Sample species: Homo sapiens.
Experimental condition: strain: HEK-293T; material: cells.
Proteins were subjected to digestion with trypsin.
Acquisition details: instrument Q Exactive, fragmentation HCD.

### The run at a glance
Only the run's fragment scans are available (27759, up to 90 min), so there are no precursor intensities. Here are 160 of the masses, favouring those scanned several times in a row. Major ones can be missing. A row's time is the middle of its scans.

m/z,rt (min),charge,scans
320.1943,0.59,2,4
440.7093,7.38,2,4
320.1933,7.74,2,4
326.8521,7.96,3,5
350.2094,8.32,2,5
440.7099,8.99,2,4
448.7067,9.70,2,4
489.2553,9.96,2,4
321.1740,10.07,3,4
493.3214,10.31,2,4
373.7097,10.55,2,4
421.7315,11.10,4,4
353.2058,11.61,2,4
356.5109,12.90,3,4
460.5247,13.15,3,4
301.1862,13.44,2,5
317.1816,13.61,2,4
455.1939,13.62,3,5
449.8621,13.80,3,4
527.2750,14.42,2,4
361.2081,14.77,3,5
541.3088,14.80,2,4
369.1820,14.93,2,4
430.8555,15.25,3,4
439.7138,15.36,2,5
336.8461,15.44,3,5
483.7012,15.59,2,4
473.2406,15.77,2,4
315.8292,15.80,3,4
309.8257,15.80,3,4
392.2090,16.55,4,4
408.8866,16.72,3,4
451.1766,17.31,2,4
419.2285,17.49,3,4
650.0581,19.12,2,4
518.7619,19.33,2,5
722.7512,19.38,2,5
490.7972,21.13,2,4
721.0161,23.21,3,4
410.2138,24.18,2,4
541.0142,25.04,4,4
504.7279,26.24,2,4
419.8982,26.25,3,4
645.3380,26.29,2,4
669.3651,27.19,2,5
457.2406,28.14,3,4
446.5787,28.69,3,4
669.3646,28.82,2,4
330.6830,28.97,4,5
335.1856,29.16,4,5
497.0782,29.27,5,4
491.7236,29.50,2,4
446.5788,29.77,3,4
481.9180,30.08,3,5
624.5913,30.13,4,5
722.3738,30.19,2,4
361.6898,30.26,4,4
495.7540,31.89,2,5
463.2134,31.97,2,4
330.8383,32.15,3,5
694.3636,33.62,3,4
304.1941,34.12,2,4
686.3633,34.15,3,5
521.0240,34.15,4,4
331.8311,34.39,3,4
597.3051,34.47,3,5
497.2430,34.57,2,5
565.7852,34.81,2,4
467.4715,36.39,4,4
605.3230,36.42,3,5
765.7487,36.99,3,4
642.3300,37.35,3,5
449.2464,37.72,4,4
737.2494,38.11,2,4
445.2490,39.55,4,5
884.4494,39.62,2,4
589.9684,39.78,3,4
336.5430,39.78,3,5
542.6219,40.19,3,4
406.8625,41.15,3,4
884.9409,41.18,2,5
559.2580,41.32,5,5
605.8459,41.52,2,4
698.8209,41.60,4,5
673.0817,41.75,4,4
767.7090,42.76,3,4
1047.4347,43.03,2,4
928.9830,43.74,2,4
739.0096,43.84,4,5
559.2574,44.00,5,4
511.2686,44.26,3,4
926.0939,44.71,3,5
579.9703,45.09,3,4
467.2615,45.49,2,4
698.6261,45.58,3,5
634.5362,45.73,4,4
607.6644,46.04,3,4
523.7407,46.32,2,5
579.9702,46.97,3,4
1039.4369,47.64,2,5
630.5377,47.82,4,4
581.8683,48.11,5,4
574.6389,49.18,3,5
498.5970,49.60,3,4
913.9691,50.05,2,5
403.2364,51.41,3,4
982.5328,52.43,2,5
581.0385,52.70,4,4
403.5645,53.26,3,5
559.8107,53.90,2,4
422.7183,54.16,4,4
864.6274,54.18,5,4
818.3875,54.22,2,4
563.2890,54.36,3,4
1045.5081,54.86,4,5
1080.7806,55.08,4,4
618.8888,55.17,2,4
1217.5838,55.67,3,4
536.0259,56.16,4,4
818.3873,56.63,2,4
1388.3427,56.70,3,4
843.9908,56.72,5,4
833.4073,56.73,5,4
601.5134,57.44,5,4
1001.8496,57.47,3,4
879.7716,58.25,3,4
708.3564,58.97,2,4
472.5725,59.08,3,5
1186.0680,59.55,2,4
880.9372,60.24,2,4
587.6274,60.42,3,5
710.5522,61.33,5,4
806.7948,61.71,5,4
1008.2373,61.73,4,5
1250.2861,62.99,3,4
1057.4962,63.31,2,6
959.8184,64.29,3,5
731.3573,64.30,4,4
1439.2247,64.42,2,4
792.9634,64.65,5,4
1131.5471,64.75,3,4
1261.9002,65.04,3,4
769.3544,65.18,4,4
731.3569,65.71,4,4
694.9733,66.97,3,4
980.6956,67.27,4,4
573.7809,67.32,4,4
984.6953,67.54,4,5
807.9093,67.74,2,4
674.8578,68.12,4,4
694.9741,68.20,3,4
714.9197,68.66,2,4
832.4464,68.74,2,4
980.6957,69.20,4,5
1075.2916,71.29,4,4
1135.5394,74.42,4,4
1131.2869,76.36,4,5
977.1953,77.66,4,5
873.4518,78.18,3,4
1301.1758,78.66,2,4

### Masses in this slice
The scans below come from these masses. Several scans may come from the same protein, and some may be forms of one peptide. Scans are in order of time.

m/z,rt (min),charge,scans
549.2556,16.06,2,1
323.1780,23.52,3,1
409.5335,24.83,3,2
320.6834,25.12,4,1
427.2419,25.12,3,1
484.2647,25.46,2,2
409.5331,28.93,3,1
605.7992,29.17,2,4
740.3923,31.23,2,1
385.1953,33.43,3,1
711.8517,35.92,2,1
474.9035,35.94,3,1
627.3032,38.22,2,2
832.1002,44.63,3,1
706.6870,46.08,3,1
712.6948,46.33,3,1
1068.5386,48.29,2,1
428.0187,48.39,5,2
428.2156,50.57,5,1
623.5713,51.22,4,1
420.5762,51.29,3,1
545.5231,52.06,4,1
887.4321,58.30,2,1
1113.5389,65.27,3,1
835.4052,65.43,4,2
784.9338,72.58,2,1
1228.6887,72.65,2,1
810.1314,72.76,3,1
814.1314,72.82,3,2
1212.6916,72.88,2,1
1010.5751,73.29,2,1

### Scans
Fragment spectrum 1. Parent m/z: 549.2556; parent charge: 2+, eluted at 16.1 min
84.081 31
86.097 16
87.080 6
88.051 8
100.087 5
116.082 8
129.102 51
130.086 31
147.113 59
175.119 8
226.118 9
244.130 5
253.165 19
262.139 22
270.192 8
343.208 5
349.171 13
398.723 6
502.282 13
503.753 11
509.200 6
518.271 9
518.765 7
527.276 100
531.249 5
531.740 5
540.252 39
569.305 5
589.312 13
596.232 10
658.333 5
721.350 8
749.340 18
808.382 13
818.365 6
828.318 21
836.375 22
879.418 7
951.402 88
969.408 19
Putative IDs:
#1 LRTMSC[Carbamidomethyl]SDK [secure]
Protein: Double-stranded RNA-specific adenosine deaminase (ADAR, P55265)
Identified fragments:
* 84.081 = Imm-K-NH3
* 86.097 = Imm-L/I
* 129.102 = y1-H2O
* 130.086 = y1-NH3
* 147.113 = y1
* 244.130 = y2-H2O
* 253.165 = b2-NH3
* 262.139 = y2
* 270.192 = b2
* 349.171 = y3
* 502.282 = b4
* 509.200 = y4
* 540.252 = prec-H2O^2
* 589.312 = b5
* 596.232 = y5
* 721.350 = a6
* 749.340 = b6
* 808.382 = a7
* 818.365 = b7-H2O
* 828.318 = y7
* 836.375 = b7
* 951.402 = b8

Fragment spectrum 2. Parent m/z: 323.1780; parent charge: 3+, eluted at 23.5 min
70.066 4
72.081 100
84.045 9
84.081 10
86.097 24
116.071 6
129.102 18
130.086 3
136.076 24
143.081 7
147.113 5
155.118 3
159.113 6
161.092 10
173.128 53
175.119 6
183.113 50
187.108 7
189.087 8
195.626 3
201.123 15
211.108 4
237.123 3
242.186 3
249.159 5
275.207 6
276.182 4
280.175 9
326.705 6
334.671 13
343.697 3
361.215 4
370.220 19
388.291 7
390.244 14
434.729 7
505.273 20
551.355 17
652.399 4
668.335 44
Putative IDs:
#1 VSIYDSKR [secure]
Protein: Double-stranded RNA-specific adenosine deaminase (ADAR, P55265)
Identified fragments:
* 72.081 = Imm-V
* 84.081 = Imm-K-NH3
* 86.097 = Imm-L/I
* 136.076 = Imm-Y
* 159.113 = a2
* 173.128 = int SI-CO
* 175.119 = y1
* 183.113 = int SI-H2O
* 187.108 = b2
* 195.626 = y3^2
* 201.123 = int SI
* 334.671 = y5^2
* 390.244 = y3
* 434.729 = y7^2
* 505.273 = y4
* 668.335 = y5

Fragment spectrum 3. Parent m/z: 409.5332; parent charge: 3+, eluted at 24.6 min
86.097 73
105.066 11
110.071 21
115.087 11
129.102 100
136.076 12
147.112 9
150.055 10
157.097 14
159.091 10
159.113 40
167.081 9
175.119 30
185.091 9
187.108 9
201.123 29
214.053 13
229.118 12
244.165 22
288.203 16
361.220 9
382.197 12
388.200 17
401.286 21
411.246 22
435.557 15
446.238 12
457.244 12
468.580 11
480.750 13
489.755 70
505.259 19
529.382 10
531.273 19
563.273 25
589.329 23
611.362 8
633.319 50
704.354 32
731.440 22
Putative IDs:
#1 TM[Oxidation]SC[Carbamidomethyl]SDKILR [secure]
Protein: Double-stranded RNA-specific adenosine deaminase (ADAR, P55265)
Identified fragments:
* 86.097 = Imm-L/I
* 175.119 = y1
* 185.091 = b2-CH4SO
* 288.203 = y2
* 388.200 = prec-CH4SO^3
* 401.286 = y3
* 446.238 = y7^2
* 480.750 = y8-H2O^2
* 489.755 = y8^2
* 529.382 = y4
* 531.273 = y9-CH4SO^2
* 563.273 = y9^2
* 731.440 = y6

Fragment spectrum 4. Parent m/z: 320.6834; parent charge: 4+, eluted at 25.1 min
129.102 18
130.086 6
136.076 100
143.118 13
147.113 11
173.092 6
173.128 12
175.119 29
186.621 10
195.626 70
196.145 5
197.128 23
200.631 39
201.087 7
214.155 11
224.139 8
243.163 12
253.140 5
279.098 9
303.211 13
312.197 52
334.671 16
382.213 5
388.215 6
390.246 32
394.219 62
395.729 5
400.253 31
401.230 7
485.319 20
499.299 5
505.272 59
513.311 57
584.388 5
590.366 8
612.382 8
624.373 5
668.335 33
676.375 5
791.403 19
Against scan 2, this peptide measures about 312.19 Da heavier. Recurring here: scan 2's y1, y3, y3^2, y4, y5 and y5^2. Shifted by that mass: that scan's b2 to 499.299 (b5 here).
Putative IDs:
#1 VGRVSIYDSKR [secure]
Protein: Double-stranded RNA-specific adenosine deaminase (ADAR, P55265)
Identified fragments:
* 129.102 = a2
* 136.076 = Imm-Y
* 175.119 = y1
* 186.621 = y3-H2O^2
* 195.626 = y3^2
* 253.140 = y4^2
* 279.098 = int YD
* 303.211 = y2
* 334.671 = y5^2
* 390.246 = y3
* 394.219 = y10^3
* 499.299 = b5
* 505.272 = y4
* 584.388 = a6
* 612.382 = b6
* 668.335 = y5

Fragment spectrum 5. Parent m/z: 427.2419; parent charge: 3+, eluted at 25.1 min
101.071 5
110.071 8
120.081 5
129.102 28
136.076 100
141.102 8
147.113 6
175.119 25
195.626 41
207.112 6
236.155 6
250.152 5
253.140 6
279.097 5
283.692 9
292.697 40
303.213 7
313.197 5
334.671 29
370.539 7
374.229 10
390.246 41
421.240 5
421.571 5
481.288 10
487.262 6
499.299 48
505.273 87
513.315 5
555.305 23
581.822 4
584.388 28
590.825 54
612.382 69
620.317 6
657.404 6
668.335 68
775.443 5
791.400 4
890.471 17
The same neutral mass as scan 4, in a different charge state and at about the same time. The peaks in common include that scan's y1, y2, y3, y3^2, y4, y4^2, y5 and y5^2.
Putative IDs:
#1 VGRVSIYDSKR [secure]
Protein: Double-stranded RNA-specific adenosine deaminase (ADAR, P55265)
Identified fragments:
* 129.102 = a2
* 136.076 = Imm-Y
* 175.119 = y1
* 195.626 = y3^2
* 250.152 = b5^2
* 253.140 = y4^2
* 279.097 = int YD
* 303.213 = y2
* 313.197 = b3
* 334.671 = y5^2
* 390.246 = y3
* 421.240 = prec-H2O^3
* 421.571 = prec-H2O^3+i
* 481.288 = b5-H2O
* 487.262 = y4-H2O
* 499.299 = b5
* 505.273 = y4
* 581.822 = y10-H2O^2
* 584.388 = a6
* 590.825 = y10^2
* 612.382 = b6
* 668.335 = y5
* 775.443 = b7
* 890.471 = b8

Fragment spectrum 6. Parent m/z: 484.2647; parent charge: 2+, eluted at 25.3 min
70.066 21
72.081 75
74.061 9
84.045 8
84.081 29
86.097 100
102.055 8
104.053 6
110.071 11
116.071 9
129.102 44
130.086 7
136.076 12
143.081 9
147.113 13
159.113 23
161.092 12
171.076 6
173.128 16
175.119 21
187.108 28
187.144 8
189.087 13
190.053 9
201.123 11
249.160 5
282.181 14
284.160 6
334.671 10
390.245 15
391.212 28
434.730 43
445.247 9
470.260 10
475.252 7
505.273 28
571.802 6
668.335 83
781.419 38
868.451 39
Same neutral mass as scan 2, in a different charge state, but 2 min later. Recurring here: scan 2's b2, y1, y3, y4, y5, y5^2 and y7^2.
Putative IDs:
#1 VSIYDSKR [secure]
Protein: Double-stranded RNA-specific adenosine deaminase (ADAR, P55265)
Identified fragments:
* 72.081 = Imm-V
* 84.081 = Imm-K-NH3
* 86.097 = Imm-L/I
* 136.076 = Imm-Y
* 159.113 = a2
* 173.128 = int SI-CO
* 175.119 = y1
* 187.108 = b2
* 201.123 = int SI
* 282.181 = b3-H2O
* 334.671 = y5^2
* 390.245 = y3
* 391.212 = y6^2
* 434.730 = y7^2
* 445.247 = b4-H2O
* 505.273 = y4
* 668.335 = y5
* 781.419 = y6
* 868.451 = y7

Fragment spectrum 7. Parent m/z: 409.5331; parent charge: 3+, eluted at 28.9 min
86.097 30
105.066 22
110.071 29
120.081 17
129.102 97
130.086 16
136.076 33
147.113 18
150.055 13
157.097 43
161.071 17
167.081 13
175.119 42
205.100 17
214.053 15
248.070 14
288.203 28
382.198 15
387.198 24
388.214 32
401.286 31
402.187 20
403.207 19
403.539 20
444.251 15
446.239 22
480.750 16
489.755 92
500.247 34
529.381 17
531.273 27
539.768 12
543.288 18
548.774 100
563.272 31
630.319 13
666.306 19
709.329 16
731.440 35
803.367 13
Same precursor as scan 3, but 4 min later. The peaks in common include that scan's y1, y2, y3, y4, y6, y7^2, y8^2 and y9^2.
Putative IDs:
#1 TM[Oxidation]SC[Carbamidomethyl]SDKILR [secure]
Protein: Double-stranded RNA-specific adenosine deaminase (ADAR, P55265)
Identified fragments:
* 86.097 = Imm-L/I
* 175.119 = y1
* 288.203 = y2
* 401.286 = y3
* 446.239 = y7^2
* 480.750 = y8-H2O^2
* 489.755 = y8^2
* 529.381 = y4
* 531.273 = y9-CH4SO^2
* 563.272 = y9^2
* 731.440 = y6

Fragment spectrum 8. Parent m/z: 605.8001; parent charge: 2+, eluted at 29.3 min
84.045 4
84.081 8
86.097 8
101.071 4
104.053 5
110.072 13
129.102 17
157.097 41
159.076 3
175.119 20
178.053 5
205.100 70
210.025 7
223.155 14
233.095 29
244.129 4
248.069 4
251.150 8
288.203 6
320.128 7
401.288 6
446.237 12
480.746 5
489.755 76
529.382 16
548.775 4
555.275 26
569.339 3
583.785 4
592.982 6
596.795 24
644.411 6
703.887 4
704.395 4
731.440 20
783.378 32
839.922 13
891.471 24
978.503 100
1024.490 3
Relative to scan 7, this peptide measures about 15.99 Da lighter. Recurring here: scan 7's y1, y2, y3, y4, y6, y7^2 and y8^2. Shifted by that mass, divided by the ion's charge: that scan's y9^2 to 555.275.
Putative IDs:
#1 TMSC[Carbamidomethyl]SDKILR [secure]
Protein: Double-stranded RNA-specific adenosine deaminase (ADAR, P55265)
Identified fragments:
* 84.081 = Imm-K-NH3
* 86.097 = Imm-L/I
* 104.053 = Imm-M
* 175.119 = y1
* 205.100 = a2
* 233.095 = b2
* 244.129 = int DK
* 248.069 = int SC[Carbamidomethyl]
* 288.203 = y2
* 320.128 = b3
* 401.288 = y3
* 446.237 = y7^2
* 480.746 = y8-H2O^2
* 489.755 = y8^2
* 529.382 = y4
* 555.275 = y9^2
* 596.795 = prec-H2O^2
* 644.411 = y5
* 731.440 = y6
* 891.471 = y7
* 978.503 = y8

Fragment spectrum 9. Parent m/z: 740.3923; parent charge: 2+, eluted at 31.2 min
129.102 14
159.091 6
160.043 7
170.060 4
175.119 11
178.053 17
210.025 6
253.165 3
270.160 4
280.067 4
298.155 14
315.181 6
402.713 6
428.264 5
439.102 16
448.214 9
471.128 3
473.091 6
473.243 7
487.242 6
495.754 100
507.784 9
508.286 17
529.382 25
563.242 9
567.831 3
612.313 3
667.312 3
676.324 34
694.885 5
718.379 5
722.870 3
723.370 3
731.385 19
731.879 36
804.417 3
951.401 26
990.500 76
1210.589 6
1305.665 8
Compared with scan 1, this peptide measures about 382.27 Da heavier. Shared peaks include scan 1's b8. Moved by the same mass: scan 1's y1 to 529.382 (y4 here), y7 to 1210.589 (y10 here).
Putative IDs:
#1 LRTMSC[Carbamidomethyl]SDKILR [probable]
Protein: Double-stranded RNA-specific adenosine deaminase (ADAR, P55265)
Identified fragments:
* 175.119 = y1
* 253.165 = b2-NH3
* 529.382 = y4
* 731.385 = prec-H2O^2
* 731.879 = prec-NH3^2
* 951.401 = b8
* 1210.589 = y10
* 1305.665 = b11

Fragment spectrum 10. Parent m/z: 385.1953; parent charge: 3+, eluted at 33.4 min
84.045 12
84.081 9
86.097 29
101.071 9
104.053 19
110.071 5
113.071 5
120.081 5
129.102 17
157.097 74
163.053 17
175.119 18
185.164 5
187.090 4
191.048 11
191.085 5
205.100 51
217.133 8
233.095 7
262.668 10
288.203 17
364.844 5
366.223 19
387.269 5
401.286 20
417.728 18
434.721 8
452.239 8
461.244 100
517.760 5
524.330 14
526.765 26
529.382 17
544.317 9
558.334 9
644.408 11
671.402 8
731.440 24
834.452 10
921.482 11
Against scan 8, the neutral mass is about 57.02 Da lighter. Shared peaks include scan 8's b2, y1, y2, y3, y4, y5 and y6. Shifted by that mass, divided by the ion's charge: that scan's y7 to 834.452, y7^2 to 417.728, y8 to 921.482, y8^2 to 461.244, y9^2 to 526.765.
Putative IDs:
#1 TMSCSDKILR [secure]
Protein: Double-stranded RNA-specific adenosine deaminase (ADAR, P55265)
Identified fragments:
* 84.081 = Imm-K-NH3
* 86.097 = Imm-L/I
* 104.053 = Imm-M
* 163.053 = int SC-CO
* 175.119 = y1
* 191.048 = int SC
* 205.100 = a2
* 233.095 = b2
* 288.203 = y2
* 366.223 = y6^2
* 401.286 = y3
* 417.728 = y7^2
* 452.239 = y8-H2O^2
* 461.244 = y8^2
* 517.760 = y9-H2O^2
* 526.765 = y9^2
* 529.382 = y4
* 644.408 = y5
* 731.440 = y6
* 834.452 = y7
* 921.482 = y8

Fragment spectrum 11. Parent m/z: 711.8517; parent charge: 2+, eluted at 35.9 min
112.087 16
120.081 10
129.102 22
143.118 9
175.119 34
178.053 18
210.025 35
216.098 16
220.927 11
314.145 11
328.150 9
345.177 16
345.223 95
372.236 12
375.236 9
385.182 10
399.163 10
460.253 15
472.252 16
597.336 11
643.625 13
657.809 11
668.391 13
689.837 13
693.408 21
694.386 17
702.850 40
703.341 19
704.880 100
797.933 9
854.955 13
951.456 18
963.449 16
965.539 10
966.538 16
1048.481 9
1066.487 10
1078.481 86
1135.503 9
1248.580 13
Putative IDs:
#1 VTRDGSAFEDGLR [secure]
Protein: Double-stranded RNA-specific adenosine deaminase (ADAR, P55265)
Identified fragments:
* 112.087 = Imm-R-NH3
* 120.081 = Imm-F
* 175.119 = y1
* 216.098 = int GSA
* 345.223 = y3
* 460.253 = y4
* 472.252 = b4
* 702.850 = prec-H2O^2
* 703.341 = prec-NH3^2
* 951.456 = y9
* 963.449 = b9
* 1048.481 = y10-H2O
* 1066.487 = y10
* 1078.481 = b10
* 1135.503 = b11
* 1248.580 = b12

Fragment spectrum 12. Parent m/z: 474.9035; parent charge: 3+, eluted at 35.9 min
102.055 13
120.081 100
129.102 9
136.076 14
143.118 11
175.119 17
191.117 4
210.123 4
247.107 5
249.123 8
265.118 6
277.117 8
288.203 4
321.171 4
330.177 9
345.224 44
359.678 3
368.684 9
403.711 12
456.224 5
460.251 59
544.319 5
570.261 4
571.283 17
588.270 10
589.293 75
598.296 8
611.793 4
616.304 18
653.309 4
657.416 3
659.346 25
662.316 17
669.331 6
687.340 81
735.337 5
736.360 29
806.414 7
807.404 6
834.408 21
Same neutral mass as scan 11, in a different charge state and at about the same time. Recurring here: that scan's y1, y3 and y4.
Putative IDs:
#1 VTRDGSAFEDGLR [secure]
Protein: Double-stranded RNA-specific adenosine deaminase (ADAR, P55265)
Identified fragments:
* 102.055 = Imm-E
* 120.081 = Imm-F
* 175.119 = y1
* 249.123 = int FE-CO
* 277.117 = int FE
* 288.203 = y2
* 345.224 = y3
* 359.678 = y6-H2O^2
* 368.684 = y6^2
* 460.251 = y4
* 571.283 = y5-H2O
* 589.293 = y5
* 598.296 = b6-H2O
* 611.793 = y11^2
* 616.304 = b6
* 653.309 = y12-H2O^2
* 659.346 = a7
* 662.316 = y12^2
* 669.331 = b7-H2O
* 687.340 = b7
* 736.360 = y6
* 806.414 = a8
* 807.404 = y7
* 834.408 = b8

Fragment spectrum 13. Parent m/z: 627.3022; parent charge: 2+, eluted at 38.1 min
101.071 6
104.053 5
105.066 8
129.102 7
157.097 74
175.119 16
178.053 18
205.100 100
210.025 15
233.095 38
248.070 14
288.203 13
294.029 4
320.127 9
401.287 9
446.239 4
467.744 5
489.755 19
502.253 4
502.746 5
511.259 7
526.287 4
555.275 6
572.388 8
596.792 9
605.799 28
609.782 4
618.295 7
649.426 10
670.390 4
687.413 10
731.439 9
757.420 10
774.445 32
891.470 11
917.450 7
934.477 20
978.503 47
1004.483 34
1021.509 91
Compared with scan 8, this peptide measures about 43.00 Da heavier. The peaks in common include that scan's b2, b3, y1, y2 and y3. Shifted by that mass, divided by the ion's charge: that scan's y4 to 572.388, y5 to 687.413, y6 to 774.445, y7 to 934.477, y7^2 to 467.744.
Putative IDs:
#1 TMSC[Carbamidomethyl]SDK[Carbamyl]ILR [probable]
Protein: Double-stranded RNA-specific adenosine deaminase (ADAR, P55265)
Identified fragments:
* 104.053 = Imm-M
* 175.119 = y1
* 205.100 = a2
* 233.095 = b2
* 248.070 = int SC[Carbamidomethyl]
* 288.203 = y2
* 320.127 = b3
* 401.287 = y3
* 467.744 = y7^2
* 502.253 = y8-H2O^2
* 502.746 = y8-NH3^2
* 511.259 = y8^2
* 572.388 = y4
* 618.295 = prec-H2O^2
* 670.390 = y5-NH3
* 687.413 = y5
* 757.420 = y6-NH3
* 774.445 = y6
* 917.450 = y7-NH3
* 934.477 = y7
* 1004.483 = y8-NH3
* 1021.509 = y8

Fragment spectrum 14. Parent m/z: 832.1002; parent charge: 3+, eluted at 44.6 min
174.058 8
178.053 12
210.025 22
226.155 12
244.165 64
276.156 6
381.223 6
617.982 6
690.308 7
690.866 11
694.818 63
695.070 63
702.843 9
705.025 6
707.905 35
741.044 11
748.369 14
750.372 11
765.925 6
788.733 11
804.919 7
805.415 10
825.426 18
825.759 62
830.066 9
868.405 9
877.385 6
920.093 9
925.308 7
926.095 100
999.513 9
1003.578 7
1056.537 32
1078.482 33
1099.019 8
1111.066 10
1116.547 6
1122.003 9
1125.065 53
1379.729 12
Putative IDs:
#1 VTRDGSAFEDGLRHPFIVNHPK at M+2 [uncertain]
Protein: Double-stranded RNA-specific adenosine deaminase (ADAR, P55265), if the peptide is right
Identified fragments:
* 226.155 = y2-H2O
* 244.165 = y2
* 381.223 = y3
* 702.843 = b13^2
* 707.905 = y12^2
* 825.426 = prec-H2O^3
* 825.759 = prec-NH3^3
* 999.513 = b18^2
* 1056.537 = b19^2
* 1078.482 = b10
* 1116.547 = b20-NH3^2
* 1125.065 = b20^2

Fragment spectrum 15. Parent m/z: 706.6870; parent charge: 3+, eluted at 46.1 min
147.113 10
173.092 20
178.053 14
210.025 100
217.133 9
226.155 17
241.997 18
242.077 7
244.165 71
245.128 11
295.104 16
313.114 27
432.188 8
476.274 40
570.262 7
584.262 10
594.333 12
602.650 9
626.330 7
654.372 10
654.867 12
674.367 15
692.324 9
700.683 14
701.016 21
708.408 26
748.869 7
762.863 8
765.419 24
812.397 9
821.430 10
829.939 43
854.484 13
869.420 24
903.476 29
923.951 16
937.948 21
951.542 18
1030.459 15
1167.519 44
Putative IDs:
#1 D[Dehydrated]GSAFEDGLRHPFIVNHPK [favoured]
#2 DGS[Dehydrated]AFEDGLRHPFIVNHPK [outside chance]
The site of the modification is ambiguous.
Protein: Double-stranded RNA-specific adenosine deaminase (ADAR, P55265)
Identified fragments, assuming the first:
* 147.113 = y1
* 217.133 = int PF-CO
* 226.155 = y2-H2O
* 242.077 = b3
* 244.165 = y2
* 245.128 = int PF
* 295.104 = b4-H2O
* 313.114 = b4
* 476.274 = y8^2
* 584.262 = b11^2
* 594.333 = y5
* 626.330 = y16^3
* 700.683 = prec-H2O^3
* 701.016 = prec-NH3^3
* 762.863 = b14^2
* 765.419 = y13^2
* 812.397 = b15^2
* 821.430 = y14-NH3^2
* 829.939 = y14^2
* 854.484 = y7
* 869.420 = b16^2
* 903.476 = y15^2
* 937.948 = b17^2
* 951.542 = y8
* 1030.459 = b10
* 1167.519 = b11

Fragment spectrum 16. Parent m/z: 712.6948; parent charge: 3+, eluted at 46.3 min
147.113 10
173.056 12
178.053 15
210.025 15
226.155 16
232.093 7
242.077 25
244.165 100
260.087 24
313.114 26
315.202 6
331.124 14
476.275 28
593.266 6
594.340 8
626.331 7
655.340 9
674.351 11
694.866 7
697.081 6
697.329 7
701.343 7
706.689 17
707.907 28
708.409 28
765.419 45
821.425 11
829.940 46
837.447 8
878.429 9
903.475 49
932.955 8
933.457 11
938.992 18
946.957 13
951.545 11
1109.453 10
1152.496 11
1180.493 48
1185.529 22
Putative IDs:
#1 DGSAFEDGLRHPFIVNHPK [secure]
Protein: Double-stranded RNA-specific adenosine deaminase (ADAR, P55265)
Identified fragments:
* 147.113 = y1
* 173.056 = b2
* 226.155 = y2-H2O
* 232.093 = a3
* 242.077 = b3-H2O
* 244.165 = y2
* 260.087 = b3
* 313.114 = b4-H2O
* 331.124 = b4
* 476.275 = y8^2
* 593.266 = b11^2
* 594.340 = y5
* 626.331 = y16^3
* 655.340 = y17^3
* 674.351 = y18^3
* 706.689 = prec-H2O^3
* 707.907 = y12^2
* 708.409 = y12^2+i
* 765.419 = y13^2
* 821.425 = y14-NH3^2
* 829.940 = y14^2
* 878.429 = b16^2
* 903.475 = y15^2
* 938.992 = y16^2
* 946.957 = b17^2
* 951.545 = y8
* 1185.529 = b11

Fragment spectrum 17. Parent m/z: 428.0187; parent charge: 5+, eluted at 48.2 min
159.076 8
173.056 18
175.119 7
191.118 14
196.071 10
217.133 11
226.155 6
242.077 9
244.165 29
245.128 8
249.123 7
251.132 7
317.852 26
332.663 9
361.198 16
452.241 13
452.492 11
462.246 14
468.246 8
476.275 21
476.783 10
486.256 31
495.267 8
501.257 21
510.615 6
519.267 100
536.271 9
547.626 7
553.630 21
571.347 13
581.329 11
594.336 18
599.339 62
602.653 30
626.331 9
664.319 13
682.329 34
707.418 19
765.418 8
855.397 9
The same neutral mass as scan 16, in a different charge state, but 2 min later. Recurring here: scan 16's b2, y2, y5, y8^2, y13^2 and y16^3.
Putative IDs:
#1 DGSAFEDGLRHPFIVNHPK [secure]
Protein: Double-stranded RNA-specific adenosine deaminase (ADAR, P55265)
Identified fragments:
* 173.056 = b2
* 191.118 = y3^2
* 226.155 = y2-H2O
* 242.077 = b3-H2O
* 244.165 = y2
* 317.852 = y8^3
* 476.275 = y8^2
* 495.267 = y4
* 510.615 = y13^3
* 553.630 = y14^3
* 594.336 = y5
* 602.653 = y15^3
* 626.331 = y16^3
* 707.418 = y6
* 765.418 = y13^2
Another precursor seems to contribute: KLDELYGTWR [z=3] - y1 175.119, y2 361.198, y3 462.246, b4 486.256, y4 519.267, b5 599.339, y5 682.329

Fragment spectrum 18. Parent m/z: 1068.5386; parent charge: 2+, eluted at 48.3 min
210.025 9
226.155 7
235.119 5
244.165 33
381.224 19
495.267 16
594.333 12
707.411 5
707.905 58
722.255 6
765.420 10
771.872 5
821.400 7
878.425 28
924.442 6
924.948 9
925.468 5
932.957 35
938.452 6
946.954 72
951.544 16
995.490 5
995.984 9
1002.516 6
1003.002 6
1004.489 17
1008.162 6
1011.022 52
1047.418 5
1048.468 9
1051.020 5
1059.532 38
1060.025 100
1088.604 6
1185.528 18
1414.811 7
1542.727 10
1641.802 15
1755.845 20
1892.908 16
Same neutral mass as scan 16, in a different charge state, but 2 min later. Shared peaks include scan 16's b11, b16^2, b17^2, y2, y5, y8, y12^2 and y13^2.
Putative IDs:
#1 DGSAFEDGLRHPFIVNHPK [secure]
Protein: Double-stranded RNA-specific adenosine deaminase (ADAR, P55265)
Identified fragments:
* 226.155 = y2-H2O
* 235.119 = int HP
* 244.165 = y2
* 381.224 = y3
* 495.267 = y4
* 594.333 = y5
* 707.411 = y6
* 707.905 = y12^2
* 722.255 = b7
* 765.420 = y13^2
* 771.872 = b14^2
* 821.400 = b15^2
* 878.425 = b16^2
* 938.452 = b17-NH3^2
* 946.954 = b17^2
* 951.544 = y8
* 995.490 = b18^2
* 995.984 = b18^2+i
* 1002.516 = y18-NH3^2
* 1011.022 = y18^2
* 1048.468 = b10
* 1059.532 = prec-H2O^2
* 1060.025 = prec-NH3^2
* 1088.604 = y9
* 1185.528 = b11
* 1414.811 = y12
* 1542.727 = b14
* 1641.802 = b15
* 1755.845 = b16
* 1892.908 = b17

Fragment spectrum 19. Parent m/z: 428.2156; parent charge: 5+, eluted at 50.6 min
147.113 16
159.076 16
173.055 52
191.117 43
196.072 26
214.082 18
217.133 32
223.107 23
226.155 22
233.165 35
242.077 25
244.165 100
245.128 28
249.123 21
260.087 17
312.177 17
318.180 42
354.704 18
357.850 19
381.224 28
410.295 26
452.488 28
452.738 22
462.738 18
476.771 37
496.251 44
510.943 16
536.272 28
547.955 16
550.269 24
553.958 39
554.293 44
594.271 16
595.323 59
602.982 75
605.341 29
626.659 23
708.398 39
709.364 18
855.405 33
Relative to scan 18, the neutral mass is about 0.98 Da heavier. Shared peaks include scan 18's y2 and y3. Moved by the same mass: that scan's y4 to 496.251, y5 to 595.323, y6 to 708.398.
Putative IDs:
#1 DGSAFEDGLRHPFIVN[Deamidated]HPK [secure]
Protein: Double-stranded RNA-specific adenosine deaminase (ADAR, P55265)
Identified fragments:
* 147.113 = y1
* 159.076 = int SA
* 173.055 = b2
* 191.117 = y3^2
* 217.133 = int PF-CO
* 226.155 = y2-H2O
* 242.077 = b3-H2O
* 244.165 = y2
* 245.128 = int PF
* 260.087 = b3
* 318.180 = y8^3
* 354.704 = y6^2
* 381.224 = y3
* 496.251 = y4
* 510.943 = y13^3
* 553.958 = y14^3
* 554.293 = y14^3+i
* 595.323 = y5
* 602.982 = y15^3
* 626.659 = y16^3
* 708.398 = y6
* 709.364 = int PFIVN[Deamidated]H

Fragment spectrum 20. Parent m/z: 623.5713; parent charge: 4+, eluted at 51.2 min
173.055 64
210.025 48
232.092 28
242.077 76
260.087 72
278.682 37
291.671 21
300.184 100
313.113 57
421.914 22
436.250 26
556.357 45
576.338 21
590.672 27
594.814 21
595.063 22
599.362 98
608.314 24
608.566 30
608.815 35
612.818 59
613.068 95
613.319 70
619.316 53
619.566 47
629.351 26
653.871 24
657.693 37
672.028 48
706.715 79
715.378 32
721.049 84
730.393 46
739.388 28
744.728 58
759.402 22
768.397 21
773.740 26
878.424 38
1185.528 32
Putative IDs:
#1 DGSAFEDGLRHPFIVNHPK[Carbamyl]VGR [outside chance]
Protein: Double-stranded RNA-specific adenosine deaminase (ADAR, P55265), if the peptide is right
Identified fragments:
* 173.055 = b2
* 232.092 = a3
* 242.077 = b3-H2O
* 260.087 = b3
* 291.671 = y5-NH3^2
* 300.184 = y5^2
* 313.113 = b4-H2O
* 436.250 = y11^3
* 590.672 = y15^3
* 594.814 = y21^4
* 595.063 = y21^4+i
* 599.362 = y5
* 619.316 = prec-NH3^4
* 619.566 = prec-NH3^4+i
* 653.871 = y11^2
* 672.028 = y17^3
* 721.049 = y18^3
* 744.728 = y19^3
* 773.740 = y20^3
* 878.424 = b16^2
* 1185.528 = b11

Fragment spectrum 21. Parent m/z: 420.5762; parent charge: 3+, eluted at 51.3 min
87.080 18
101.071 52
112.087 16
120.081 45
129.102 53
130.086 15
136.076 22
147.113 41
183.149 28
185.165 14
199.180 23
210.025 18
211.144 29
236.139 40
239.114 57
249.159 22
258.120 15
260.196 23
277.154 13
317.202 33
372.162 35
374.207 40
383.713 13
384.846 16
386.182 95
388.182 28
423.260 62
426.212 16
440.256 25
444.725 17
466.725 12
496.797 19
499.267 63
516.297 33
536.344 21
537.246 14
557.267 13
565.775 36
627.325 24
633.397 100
Putative IDs:
#1 THFLQPIYLK [secure]
Protein: Double-stranded RNA-specific adenosine deaminase (ADAR, P55265)
Identified fragments:
* 101.071 = Imm-Q
* 120.081 = Imm-F
* 129.102 = y1-H2O
* 130.086 = y1-NH3
* 136.076 = Imm-Y
* 147.113 = y1
* 183.149 = int PI-CO
* 211.144 = int PI
* 239.114 = b2
* 249.159 = int IY-CO
* 260.196 = y2
* 277.154 = int IY
* 317.202 = y5^2
* 374.207 = int PIY
* 386.182 = b3
* 423.260 = y3
* 499.267 = b4
* 536.344 = y4
* 627.325 = b5
* 633.397 = y5

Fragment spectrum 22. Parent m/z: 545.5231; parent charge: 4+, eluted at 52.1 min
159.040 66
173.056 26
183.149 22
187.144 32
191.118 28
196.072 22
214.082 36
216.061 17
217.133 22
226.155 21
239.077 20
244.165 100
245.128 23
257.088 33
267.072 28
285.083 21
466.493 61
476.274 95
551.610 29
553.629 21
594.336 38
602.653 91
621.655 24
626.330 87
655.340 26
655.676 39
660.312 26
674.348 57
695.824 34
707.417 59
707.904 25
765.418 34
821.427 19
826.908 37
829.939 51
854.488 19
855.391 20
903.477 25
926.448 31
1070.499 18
Relative to scan 18, this peptide measures about 43.00 Da heavier. Recurring here: scan 18's y2, y5, y6, y12^2 and y13^2.
Putative IDs:
#1 [Carbamyl]-DGSAFEDGLRHPFIVNHPK [favoured]
Protein: Double-stranded RNA-specific adenosine deaminase (ADAR, P55265), if the peptide is right
Identified fragments:
* 159.040 = b1
* 173.056 = int DG
* 191.118 = y3^2
* 216.061 = b2
* 217.133 = int PF-CO
* 226.155 = y2-H2O
* 244.165 = y2
* 245.128 = int PF
* 285.083 = b3-H2O
* 476.274 = y8^2
* 553.629 = y14^3
* 594.336 = y5
* 602.653 = y15^3
* 626.330 = y16^3
* 655.340 = y17^3
* 655.676 = y17^3+i
* 674.348 = y18^3
* 707.417 = y6
* 707.904 = y12^2
* 765.418 = y13^2
* 821.427 = y14-NH3^2
* 829.939 = y14^2
* 854.488 = y7
* 903.477 = y15^2

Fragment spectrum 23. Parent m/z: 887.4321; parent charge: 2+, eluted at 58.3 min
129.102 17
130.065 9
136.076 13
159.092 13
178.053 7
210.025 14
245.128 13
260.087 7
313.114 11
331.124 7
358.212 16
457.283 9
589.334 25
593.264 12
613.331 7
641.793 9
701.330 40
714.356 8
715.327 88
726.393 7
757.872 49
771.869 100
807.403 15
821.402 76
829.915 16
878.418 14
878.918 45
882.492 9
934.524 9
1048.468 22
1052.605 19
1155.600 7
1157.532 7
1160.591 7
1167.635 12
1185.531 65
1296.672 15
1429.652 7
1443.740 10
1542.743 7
Compared with scan 16, this peptide measures about 362.21 Da lighter. The peaks in common include scan 16's b3, b4, b11 and b11^2. Moved by the same mass: scan 16's y8 to 589.334 (y5 here).
Putative IDs:
#1 DGSAFEDGLRHPFIVN [secure]
Protein: Double-stranded RNA-specific adenosine deaminase (ADAR, P55265)
Identified fragments:
* 245.128 = int PF
* 260.087 = b3
* 313.114 = b4-H2O
* 331.124 = b4
* 358.212 = int PFI
* 457.283 = int PFIV
* 589.334 = y5
* 593.264 = b11^2
* 641.793 = b12^2
* 715.327 = b13^2
* 726.393 = y6
* 771.869 = b14^2
* 821.402 = b15^2
* 829.915 = y15^2
* 878.418 = prec-H2O^2
* 878.918 = prec-NH3^2
* 882.492 = y7
* 1048.468 = b10
* 1052.605 = y9
* 1157.532 = a11
* 1167.635 = y10
* 1185.531 = b11
* 1296.672 = y11
* 1429.652 = b13
* 1443.740 = y12
* 1542.743 = b14

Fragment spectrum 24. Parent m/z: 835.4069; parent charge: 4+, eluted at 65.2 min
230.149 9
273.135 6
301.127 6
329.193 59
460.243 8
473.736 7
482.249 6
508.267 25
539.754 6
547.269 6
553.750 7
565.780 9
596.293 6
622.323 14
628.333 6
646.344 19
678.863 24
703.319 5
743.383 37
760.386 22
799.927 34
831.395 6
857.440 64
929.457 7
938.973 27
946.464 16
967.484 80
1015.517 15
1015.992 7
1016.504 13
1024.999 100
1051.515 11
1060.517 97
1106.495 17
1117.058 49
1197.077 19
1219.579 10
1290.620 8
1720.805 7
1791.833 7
Putative IDs:
#1 TKETSVNWC[Carbamidomethyl]LADGYDLEILDGTRGTVDGPR [secure]
Protein: Double-stranded RNA-specific adenosine deaminase (ADAR, P55265)
Identified fragments:
* 230.149 = b2
* 273.135 = int NW-CO
* 301.127 = int NW
* 329.193 = y3
* 460.243 = b4
* 473.736 = b8^2
* 508.267 = y10^2
* 547.269 = b5
* 553.750 = b9^2
* 565.780 = y11^2
* 622.323 = y12^2
* 628.333 = b6-H2O
* 646.344 = b6
* 678.863 = y13^2
* 703.319 = b12^2
* 743.383 = y14^2
* 760.386 = b7
* 799.927 = y15^2
* 857.440 = y16^2
* 938.973 = y17^2
* 946.464 = b8
* 967.484 = y18^2
* 1015.517 = y10
* 1015.992 = y19-H2O^2
* 1024.999 = y19^2
* 1051.515 = y20-H2O^2
* 1060.517 = y20^2
* 1106.495 = b9
* 1117.058 = y21^2
* 1197.077 = y22^2
* 1219.579 = b10
* 1290.620 = b11

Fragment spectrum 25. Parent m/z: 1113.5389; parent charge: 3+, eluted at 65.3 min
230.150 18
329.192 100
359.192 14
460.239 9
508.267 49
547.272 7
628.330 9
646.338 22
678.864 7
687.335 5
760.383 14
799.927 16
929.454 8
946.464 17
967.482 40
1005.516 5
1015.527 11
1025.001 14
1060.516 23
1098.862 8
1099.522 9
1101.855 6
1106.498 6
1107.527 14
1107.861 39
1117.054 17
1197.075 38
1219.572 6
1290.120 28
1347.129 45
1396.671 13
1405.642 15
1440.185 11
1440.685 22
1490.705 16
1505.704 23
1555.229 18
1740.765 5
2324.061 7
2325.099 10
The same neutral mass as scan 24, in a different charge state and at about the same time. Shared peaks include scan 24's y10^2, y13^2, y15^2, y18^2, y19^2, y20^2, y21^2 and y22^2.
Putative IDs:
#1 TKETSVNWC[Carbamidomethyl]LADGYDLEILDGTRGTVDGPR [secure]
Protein: Double-stranded RNA-specific adenosine deaminase (ADAR, P55265)
Identified fragments:
* 230.150 = b2
* 329.192 = y3
* 359.192 = b3
* 460.239 = b4
* 508.267 = y10^2
* 547.272 = b5
* 628.330 = b6-H2O
* 646.338 = b6
* 678.864 = y13^2
* 760.383 = b7
* 799.927 = y15^2
* 946.464 = b8
* 967.482 = y18^2
* 1015.527 = y10
* 1025.001 = y19^2
* 1060.516 = y20^2
* 1106.498 = b9
* 1107.527 = prec-H2O^3
* 1107.861 = prec-NH3^3
* 1117.054 = y21^2
* 1197.075 = y22^2
* 1219.572 = b10
* 1290.120 = y23^2
* 1347.129 = y24^2
* 1396.671 = y25^2
* 1405.642 = b12
* 1440.185 = y26^2
* 1440.685 = y26^2+i
* 1490.705 = y27^2
* 1505.704 = b27^2
* 1555.229 = y28^2
* 1740.765 = b15
* 2324.061 = b20

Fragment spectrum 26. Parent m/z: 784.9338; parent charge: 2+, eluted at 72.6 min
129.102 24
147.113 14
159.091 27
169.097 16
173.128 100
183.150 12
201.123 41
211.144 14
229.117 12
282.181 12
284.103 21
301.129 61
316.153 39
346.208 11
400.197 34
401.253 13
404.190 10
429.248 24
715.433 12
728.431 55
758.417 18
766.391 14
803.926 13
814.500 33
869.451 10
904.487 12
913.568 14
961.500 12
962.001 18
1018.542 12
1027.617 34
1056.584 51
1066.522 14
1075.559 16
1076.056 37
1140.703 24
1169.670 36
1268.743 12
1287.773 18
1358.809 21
Putative IDs:
#1 WNVLGLQGALLTHF [probable]
Protein: Double-stranded RNA-specific adenosine deaminase (ADAR, P55265)
Identified fragments:
* 159.091 = Imm-W
* 284.103 = b2-NH3
* 301.129 = b2
* 400.197 = b3
* 404.190 = y3
* 758.417 = y7
* 869.451 = y8-NH3
* 1056.584 = y10
* 1169.670 = y11
* 1268.743 = y12

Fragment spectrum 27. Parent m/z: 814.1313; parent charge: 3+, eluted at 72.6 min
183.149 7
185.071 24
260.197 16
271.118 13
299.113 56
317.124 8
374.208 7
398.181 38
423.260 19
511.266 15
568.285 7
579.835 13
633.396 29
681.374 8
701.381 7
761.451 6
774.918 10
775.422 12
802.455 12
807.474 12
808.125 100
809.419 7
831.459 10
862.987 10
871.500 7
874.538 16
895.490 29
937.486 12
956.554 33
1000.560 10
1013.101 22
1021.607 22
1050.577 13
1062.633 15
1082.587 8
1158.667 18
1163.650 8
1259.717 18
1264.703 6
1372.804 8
Relative to scan 21, the neutral mass is about 1180.67 Da heavier. Shared peaks include that scan's y2, y3 and y5.
Putative IDs:
#1 W[Oxidation]NVLGLQGALLTHFLQPIYLK [favoured]
Protein: Double-stranded RNA-specific adenosine deaminase (ADAR, P55265), if the peptide is right
Identified fragments:
* 260.197 = y2
* 299.113 = b2-H2O
* 317.124 = b2
* 374.208 = int PIY
* 398.181 = b3-H2O
* 423.260 = y3
* 511.266 = b4-H2O
* 568.285 = b5-H2O
* 579.835 = y9^2
* 633.396 = y5
* 681.374 = b6-H2O
* 701.381 = b13-H2O^2
* 761.451 = y6
* 774.918 = b14-H2O^2
* 775.422 = b14-H2O^2+i
* 807.474 = y14^2
* 808.125 = prec-H2O^3
* 831.459 = b15-H2O^2
* 862.987 = y15-NH3^2
* 871.500 = y15^2
* 874.538 = y7
* 895.490 = b16-H2O^2
* 937.486 = b9-H2O
* 956.554 = y17^2
* 1000.560 = b18-H2O^2
* 1013.101 = y18^2
* 1021.607 = y8
* 1050.577 = b10-H2O
* 1062.633 = y19^2
* 1082.587 = b19-NH3^2
* 1158.667 = y9
* 1163.650 = b11-H2O
* 1259.717 = y10
* 1264.703 = b12-H2O
* 1372.804 = y11

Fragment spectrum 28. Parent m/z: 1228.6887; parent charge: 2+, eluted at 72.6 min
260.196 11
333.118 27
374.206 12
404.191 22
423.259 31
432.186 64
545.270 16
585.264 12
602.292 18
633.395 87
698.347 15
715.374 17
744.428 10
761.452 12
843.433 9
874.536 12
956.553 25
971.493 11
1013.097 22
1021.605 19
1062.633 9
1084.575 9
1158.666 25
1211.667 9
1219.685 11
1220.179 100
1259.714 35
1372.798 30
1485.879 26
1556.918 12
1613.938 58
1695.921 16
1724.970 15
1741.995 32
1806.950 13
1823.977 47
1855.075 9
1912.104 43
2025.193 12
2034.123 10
Compared with scan 21, the neutral mass is about 1196.66 Da heavier. Shared peaks include that scan's y2, y3 and y5. Shifted by that mass: scan 21's b4 to 1695.921 (b15 here), b5 to 1823.977 (b16 here).
Putative IDs:
#1 W[Dioxidation]NVLGLQGALLTHFLQPIYLK [probable]
Protein: Double-stranded RNA-specific adenosine deaminase (ADAR, P55265)
Identified fragments:
* 260.196 = y2
* 333.118 = b2
* 374.206 = int PIY
* 404.191 = a3
* 423.259 = y3
* 432.186 = b3
* 545.270 = b4
* 585.264 = b5-NH3
* 602.292 = b5
* 633.395 = y5
* 698.347 = b6-NH3
* 715.374 = b6
* 744.428 = y6-NH3
* 761.452 = y6
* 843.433 = b7
* 874.536 = y7
* 956.553 = y17^2
* 971.493 = b9
* 1013.097 = y18^2
* 1021.605 = y8
* 1062.633 = y19^2
* 1084.575 = b10
* 1158.666 = y9
* 1219.685 = prec-H2O^2
* 1220.179 = prec-NH3^2
* 1259.714 = y10
* 1372.798 = y11
* 1485.879 = y12
* 1556.918 = y13
* 1613.938 = y14
* 1695.921 = b15
* 1724.970 = y15-NH3
* 1741.995 = y15
* 1806.950 = b16-NH3
* 1823.977 = b16
* 1855.075 = y16
* 1912.104 = y17
* 2025.193 = y18
* 2034.123 = b18

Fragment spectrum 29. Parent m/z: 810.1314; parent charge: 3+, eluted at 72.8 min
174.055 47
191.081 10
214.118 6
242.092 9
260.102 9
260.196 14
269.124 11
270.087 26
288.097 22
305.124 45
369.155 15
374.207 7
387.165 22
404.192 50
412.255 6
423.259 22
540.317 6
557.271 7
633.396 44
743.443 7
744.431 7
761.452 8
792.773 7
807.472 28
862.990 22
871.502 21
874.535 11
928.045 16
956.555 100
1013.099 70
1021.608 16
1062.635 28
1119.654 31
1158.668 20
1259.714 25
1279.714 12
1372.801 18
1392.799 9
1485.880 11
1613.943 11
Compared with scan 28, the neutral mass is about 27.99 Da lighter. Recurring here: scan 28's y9, y10, y11, y12, y14, y17^2, y18^2 and y19^2. Shifted by that mass: that scan's b2 to 305.124, b3 to 404.192.
Putative IDs:
#1 W[Trp->Kynurenin]NVLGLQGALLTHFLQPIYLK [probable]
Protein: Double-stranded RNA-specific adenosine deaminase (ADAR, P55265)
Identified fragments:
* 214.118 = int NV
* 260.196 = y2
* 288.097 = b2-NH3
* 305.124 = b2
* 374.207 = int PIY
* 387.165 = b3-NH3
* 404.192 = b3
* 412.255 = int LGLQ
* 423.259 = y3
* 557.271 = b5-NH3
* 633.396 = y5
* 743.443 = y12^2
* 744.431 = y6-NH3
* 761.452 = y6
* 807.472 = y14^2
* 862.990 = y15-NH3^2
* 871.502 = y15^2
* 874.535 = y7
* 928.045 = y16^2
* 956.555 = y17^2
* 1013.099 = y18^2
* 1021.608 = y8
* 1062.635 = y19^2
* 1119.654 = y20^2
* 1158.668 = y9
* 1259.714 = y10
* 1372.801 = y11
* 1485.880 = y12
* 1613.943 = y14

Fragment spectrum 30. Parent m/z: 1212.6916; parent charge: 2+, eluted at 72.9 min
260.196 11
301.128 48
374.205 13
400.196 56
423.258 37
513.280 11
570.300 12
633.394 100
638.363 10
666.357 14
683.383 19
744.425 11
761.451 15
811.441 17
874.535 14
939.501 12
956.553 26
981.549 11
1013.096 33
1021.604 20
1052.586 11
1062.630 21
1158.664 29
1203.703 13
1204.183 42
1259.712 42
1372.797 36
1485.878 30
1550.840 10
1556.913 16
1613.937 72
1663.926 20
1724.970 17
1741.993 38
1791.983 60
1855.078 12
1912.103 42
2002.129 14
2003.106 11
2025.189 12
Relative to scan 29, the neutral mass is about 4.00 Da lighter. Recurring here: that scan's y9, y10, y11, y12, y14, y17^2, y18^2 and y19^2. Shifted by that mass: that scan's b2 to 301.128, b3 to 400.196.
Putative IDs:
#1 WNVLGLQGALLTHFLQPIYLK [secure]
Protein: Double-stranded RNA-specific adenosine deaminase (ADAR, P55265)
Identified fragments:
* 260.196 = y2
* 301.128 = b2
* 374.205 = int PIY
* 400.196 = b3
* 423.258 = y3
* 513.280 = b4
* 570.300 = b5
* 633.394 = y5
* 666.357 = b6-NH3
* 683.383 = b6
* 744.425 = y6-NH3
* 761.451 = y6
* 811.441 = b7
* 874.535 = y7
* 939.501 = b9
* 956.553 = y17^2
* 1013.096 = y18^2
* 1021.604 = y8
* 1052.586 = b10
* 1062.630 = y19^2
* 1158.664 = y9
* 1204.183 = prec-NH3^2
* 1259.712 = y10
* 1372.797 = y11
* 1485.878 = y12
* 1550.840 = b14
* 1556.913 = y13
* 1613.937 = y14
* 1663.926 = b15
* 1724.970 = y15-NH3
* 1741.993 = y15
* 1791.983 = b16
* 1855.078 = y16
* 1912.103 = y17
* 2002.129 = b18
* 2025.189 = y18

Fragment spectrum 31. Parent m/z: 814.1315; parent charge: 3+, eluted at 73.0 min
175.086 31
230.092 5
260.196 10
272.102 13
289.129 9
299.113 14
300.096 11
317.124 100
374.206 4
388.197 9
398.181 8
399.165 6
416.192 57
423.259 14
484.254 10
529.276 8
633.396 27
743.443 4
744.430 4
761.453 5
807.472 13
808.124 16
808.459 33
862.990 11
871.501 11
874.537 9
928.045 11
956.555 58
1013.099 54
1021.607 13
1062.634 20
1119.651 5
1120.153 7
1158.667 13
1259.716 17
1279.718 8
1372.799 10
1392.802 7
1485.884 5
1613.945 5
Compared with scan 30, the neutral mass is about 16.00 Da heavier. Shared peaks include scan 30's y9, y10, y11, y12, y14, y17^2, y18^2 and y19^2. Moved by the same mass: that scan's b2 to 317.124, b3 to 416.192, b4 to 529.276.
Putative IDs:
#1 W[Oxidation]NVLGLQGALLTHFLQPIYLK [probable]
Protein: Double-stranded RNA-specific adenosine deaminase (ADAR, P55265)
Identified fragments:
* 175.086 = a1
* 260.196 = y2
* 289.129 = a2
* 299.113 = b2-H2O
* 300.096 = b2-NH3
* 317.124 = b2
* 374.206 = int PIY
* 388.197 = a3
* 398.181 = b3-H2O
* 399.165 = b3-NH3
* 416.192 = b3
* 423.259 = y3
* 529.276 = b4
* 633.396 = y5
* 743.443 = y12^2
* 744.430 = y6-NH3
* 761.453 = y6
* 807.472 = y14^2
* 808.124 = prec-H2O^3
* 808.459 = prec-NH3^3
* 862.990 = y15-NH3^2
* 871.501 = y15^2
* 874.537 = y7
* 928.045 = y16^2
* 956.555 = y17^2
* 1013.099 = y18^2
* 1021.607 = y8
* 1062.634 = y19^2
* 1119.651 = y20^2
* 1120.153 = y20^2+i
* 1158.667 = y9
* 1259.716 = y10
* 1372.799 = y11
* 1485.884 = y12
* 1613.945 = y14

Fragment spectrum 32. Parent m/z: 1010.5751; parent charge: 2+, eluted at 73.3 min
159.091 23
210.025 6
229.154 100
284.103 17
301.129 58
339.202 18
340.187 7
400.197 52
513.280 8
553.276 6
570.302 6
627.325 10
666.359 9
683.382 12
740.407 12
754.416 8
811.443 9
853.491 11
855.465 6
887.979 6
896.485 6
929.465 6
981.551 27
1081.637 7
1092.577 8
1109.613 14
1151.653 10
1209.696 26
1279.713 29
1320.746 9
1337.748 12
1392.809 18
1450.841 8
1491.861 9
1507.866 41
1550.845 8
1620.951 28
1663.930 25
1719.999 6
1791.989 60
Relative to scan 30, the neutral mass is about 404.23 Da lighter. Recurring here: scan 30's b3, b4, b5, b6, b7, b14, b15 and b16. Moved by the same mass: scan 30's y5 to 229.154 (y2 here), y9 to 754.416 (y6 here), y10 to 855.465 (y7 here), y12 to 1081.637 (y9 here), y14 to 1209.696 (y11 here).
Putative IDs:
#1 WNVLGLQGALLTHFLQPI [secure]
Protein: Double-stranded RNA-specific adenosine deaminase (ADAR, P55265)
Identified fragments:
* 159.091 = Imm-W
* 229.154 = y2
* 284.103 = b2-NH3
* 301.129 = b2
* 339.202 = y3-H2O
* 340.187 = y3-NH3
* 400.197 = b3
* 513.280 = b4
* 553.276 = b5-NH3
* 570.302 = b5
* 666.359 = b6-NH3
* 683.382 = b6
* 754.416 = y6
* 811.443 = b7
* 855.465 = y7
* 887.979 = b16-NH3^2
* 1081.637 = y9
* 1209.696 = y11
* 1337.748 = y12
* 1450.841 = y13
* 1507.866 = y14
* 1550.845 = b14
* 1620.951 = y15
* 1663.930 = b15
* 1719.999 = y16
* 1791.989 = b16

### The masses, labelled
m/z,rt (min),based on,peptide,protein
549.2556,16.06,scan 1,LRTMSC[Carbamidomethyl]SDK,ADAR
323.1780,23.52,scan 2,VSIYDSKR,ADAR
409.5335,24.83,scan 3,TM[Oxidation]SC[Carbamidomethyl]SDKILR,ADAR
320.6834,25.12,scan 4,VGRVSIYDSKR,ADAR
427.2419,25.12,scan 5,VGRVSIYDSKR,ADAR
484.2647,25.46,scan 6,VSIYDSKR,ADAR
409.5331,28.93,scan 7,TM[Oxidation]SC[Carbamidomethyl]SDKILR,ADAR
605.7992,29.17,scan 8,TMSC[Carbamidomethyl]SDKILR,ADAR
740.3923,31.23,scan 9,LRTMSC[Carbamidomethyl]SDKILR,ADAR
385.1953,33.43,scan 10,TMSCSDKILR,ADAR
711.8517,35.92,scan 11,VTRDGSAFEDGLR,ADAR
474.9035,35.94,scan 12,VTRDGSAFEDGLR,ADAR
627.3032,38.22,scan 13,TMSC[Carbamidomethyl]SDK[Carbamyl]ILR,ADAR
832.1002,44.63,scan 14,VTRDGSAFEDGLRHPFIVNHPK at M+2 (uncertain),"ADAR, if the peptide is right"
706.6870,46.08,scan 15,D[Dehydrated]GSAFEDGLRHPFIVNHPK (site uncertain),ADAR
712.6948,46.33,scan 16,DGSAFEDGLRHPFIVNHPK,ADAR
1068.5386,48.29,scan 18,DGSAFEDGLRHPFIVNHPK,ADAR
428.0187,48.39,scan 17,DGSAFEDGLRHPFIVNHPK,ADAR
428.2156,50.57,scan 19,DGSAFEDGLRHPFIVN[Deamidated]HPK,ADAR
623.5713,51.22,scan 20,DGSAFEDGLRHPFIVNHPK[Carbamyl]VGR (only a guess),"ADAR, if the peptide is right"
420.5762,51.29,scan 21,THFLQPIYLK,ADAR
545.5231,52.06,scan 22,[Carbamyl]-DGSAFEDGLRHPFIVNHPK (uncertain),"ADAR, if the peptide is right"
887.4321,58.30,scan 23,DGSAFEDGLRHPFIVN,ADAR
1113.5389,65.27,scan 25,TKETSVNWC[Carbamidomethyl]LADGYDLEILDGTRGTVDGPR,ADAR
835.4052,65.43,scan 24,TKETSVNWC[Carbamidomethyl]LADGYDLEILDGTRGTVDGPR,ADAR
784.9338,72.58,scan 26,WNVLGLQGALLTHF,ADAR
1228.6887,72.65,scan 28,W[Dioxidation]NVLGLQGALLTHFLQPIYLK,ADAR
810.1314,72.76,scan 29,W[Trp->Kynurenin]NVLGLQGALLTHFLQPIYLK,ADAR
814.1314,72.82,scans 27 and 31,W[Oxidation]NVLGLQGALLTHFLQPIYLK,ADAR
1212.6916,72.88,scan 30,WNVLGLQGALLTHFLQPIYLK,ADAR
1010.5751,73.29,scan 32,WNVLGLQGALLTHFLQPI,ADAR

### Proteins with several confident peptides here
- Scans 1, 2, 3, 4, 5, 6, 7, 8, 9, 10, 11, 12, 13, 15, 16, 17, 18, 19, 21, 23, 24, 25, 26, 28, 29, 30, 31 and 32: 13 peptides of Double-stranded RNA-specific adenosine deaminase (ADAR, P55265). These scans cover residues 1031-1063, 1084-1116 and 1121-1150 of its 1226 residues. Scans 14, 20, 22 and 27 may belong here too.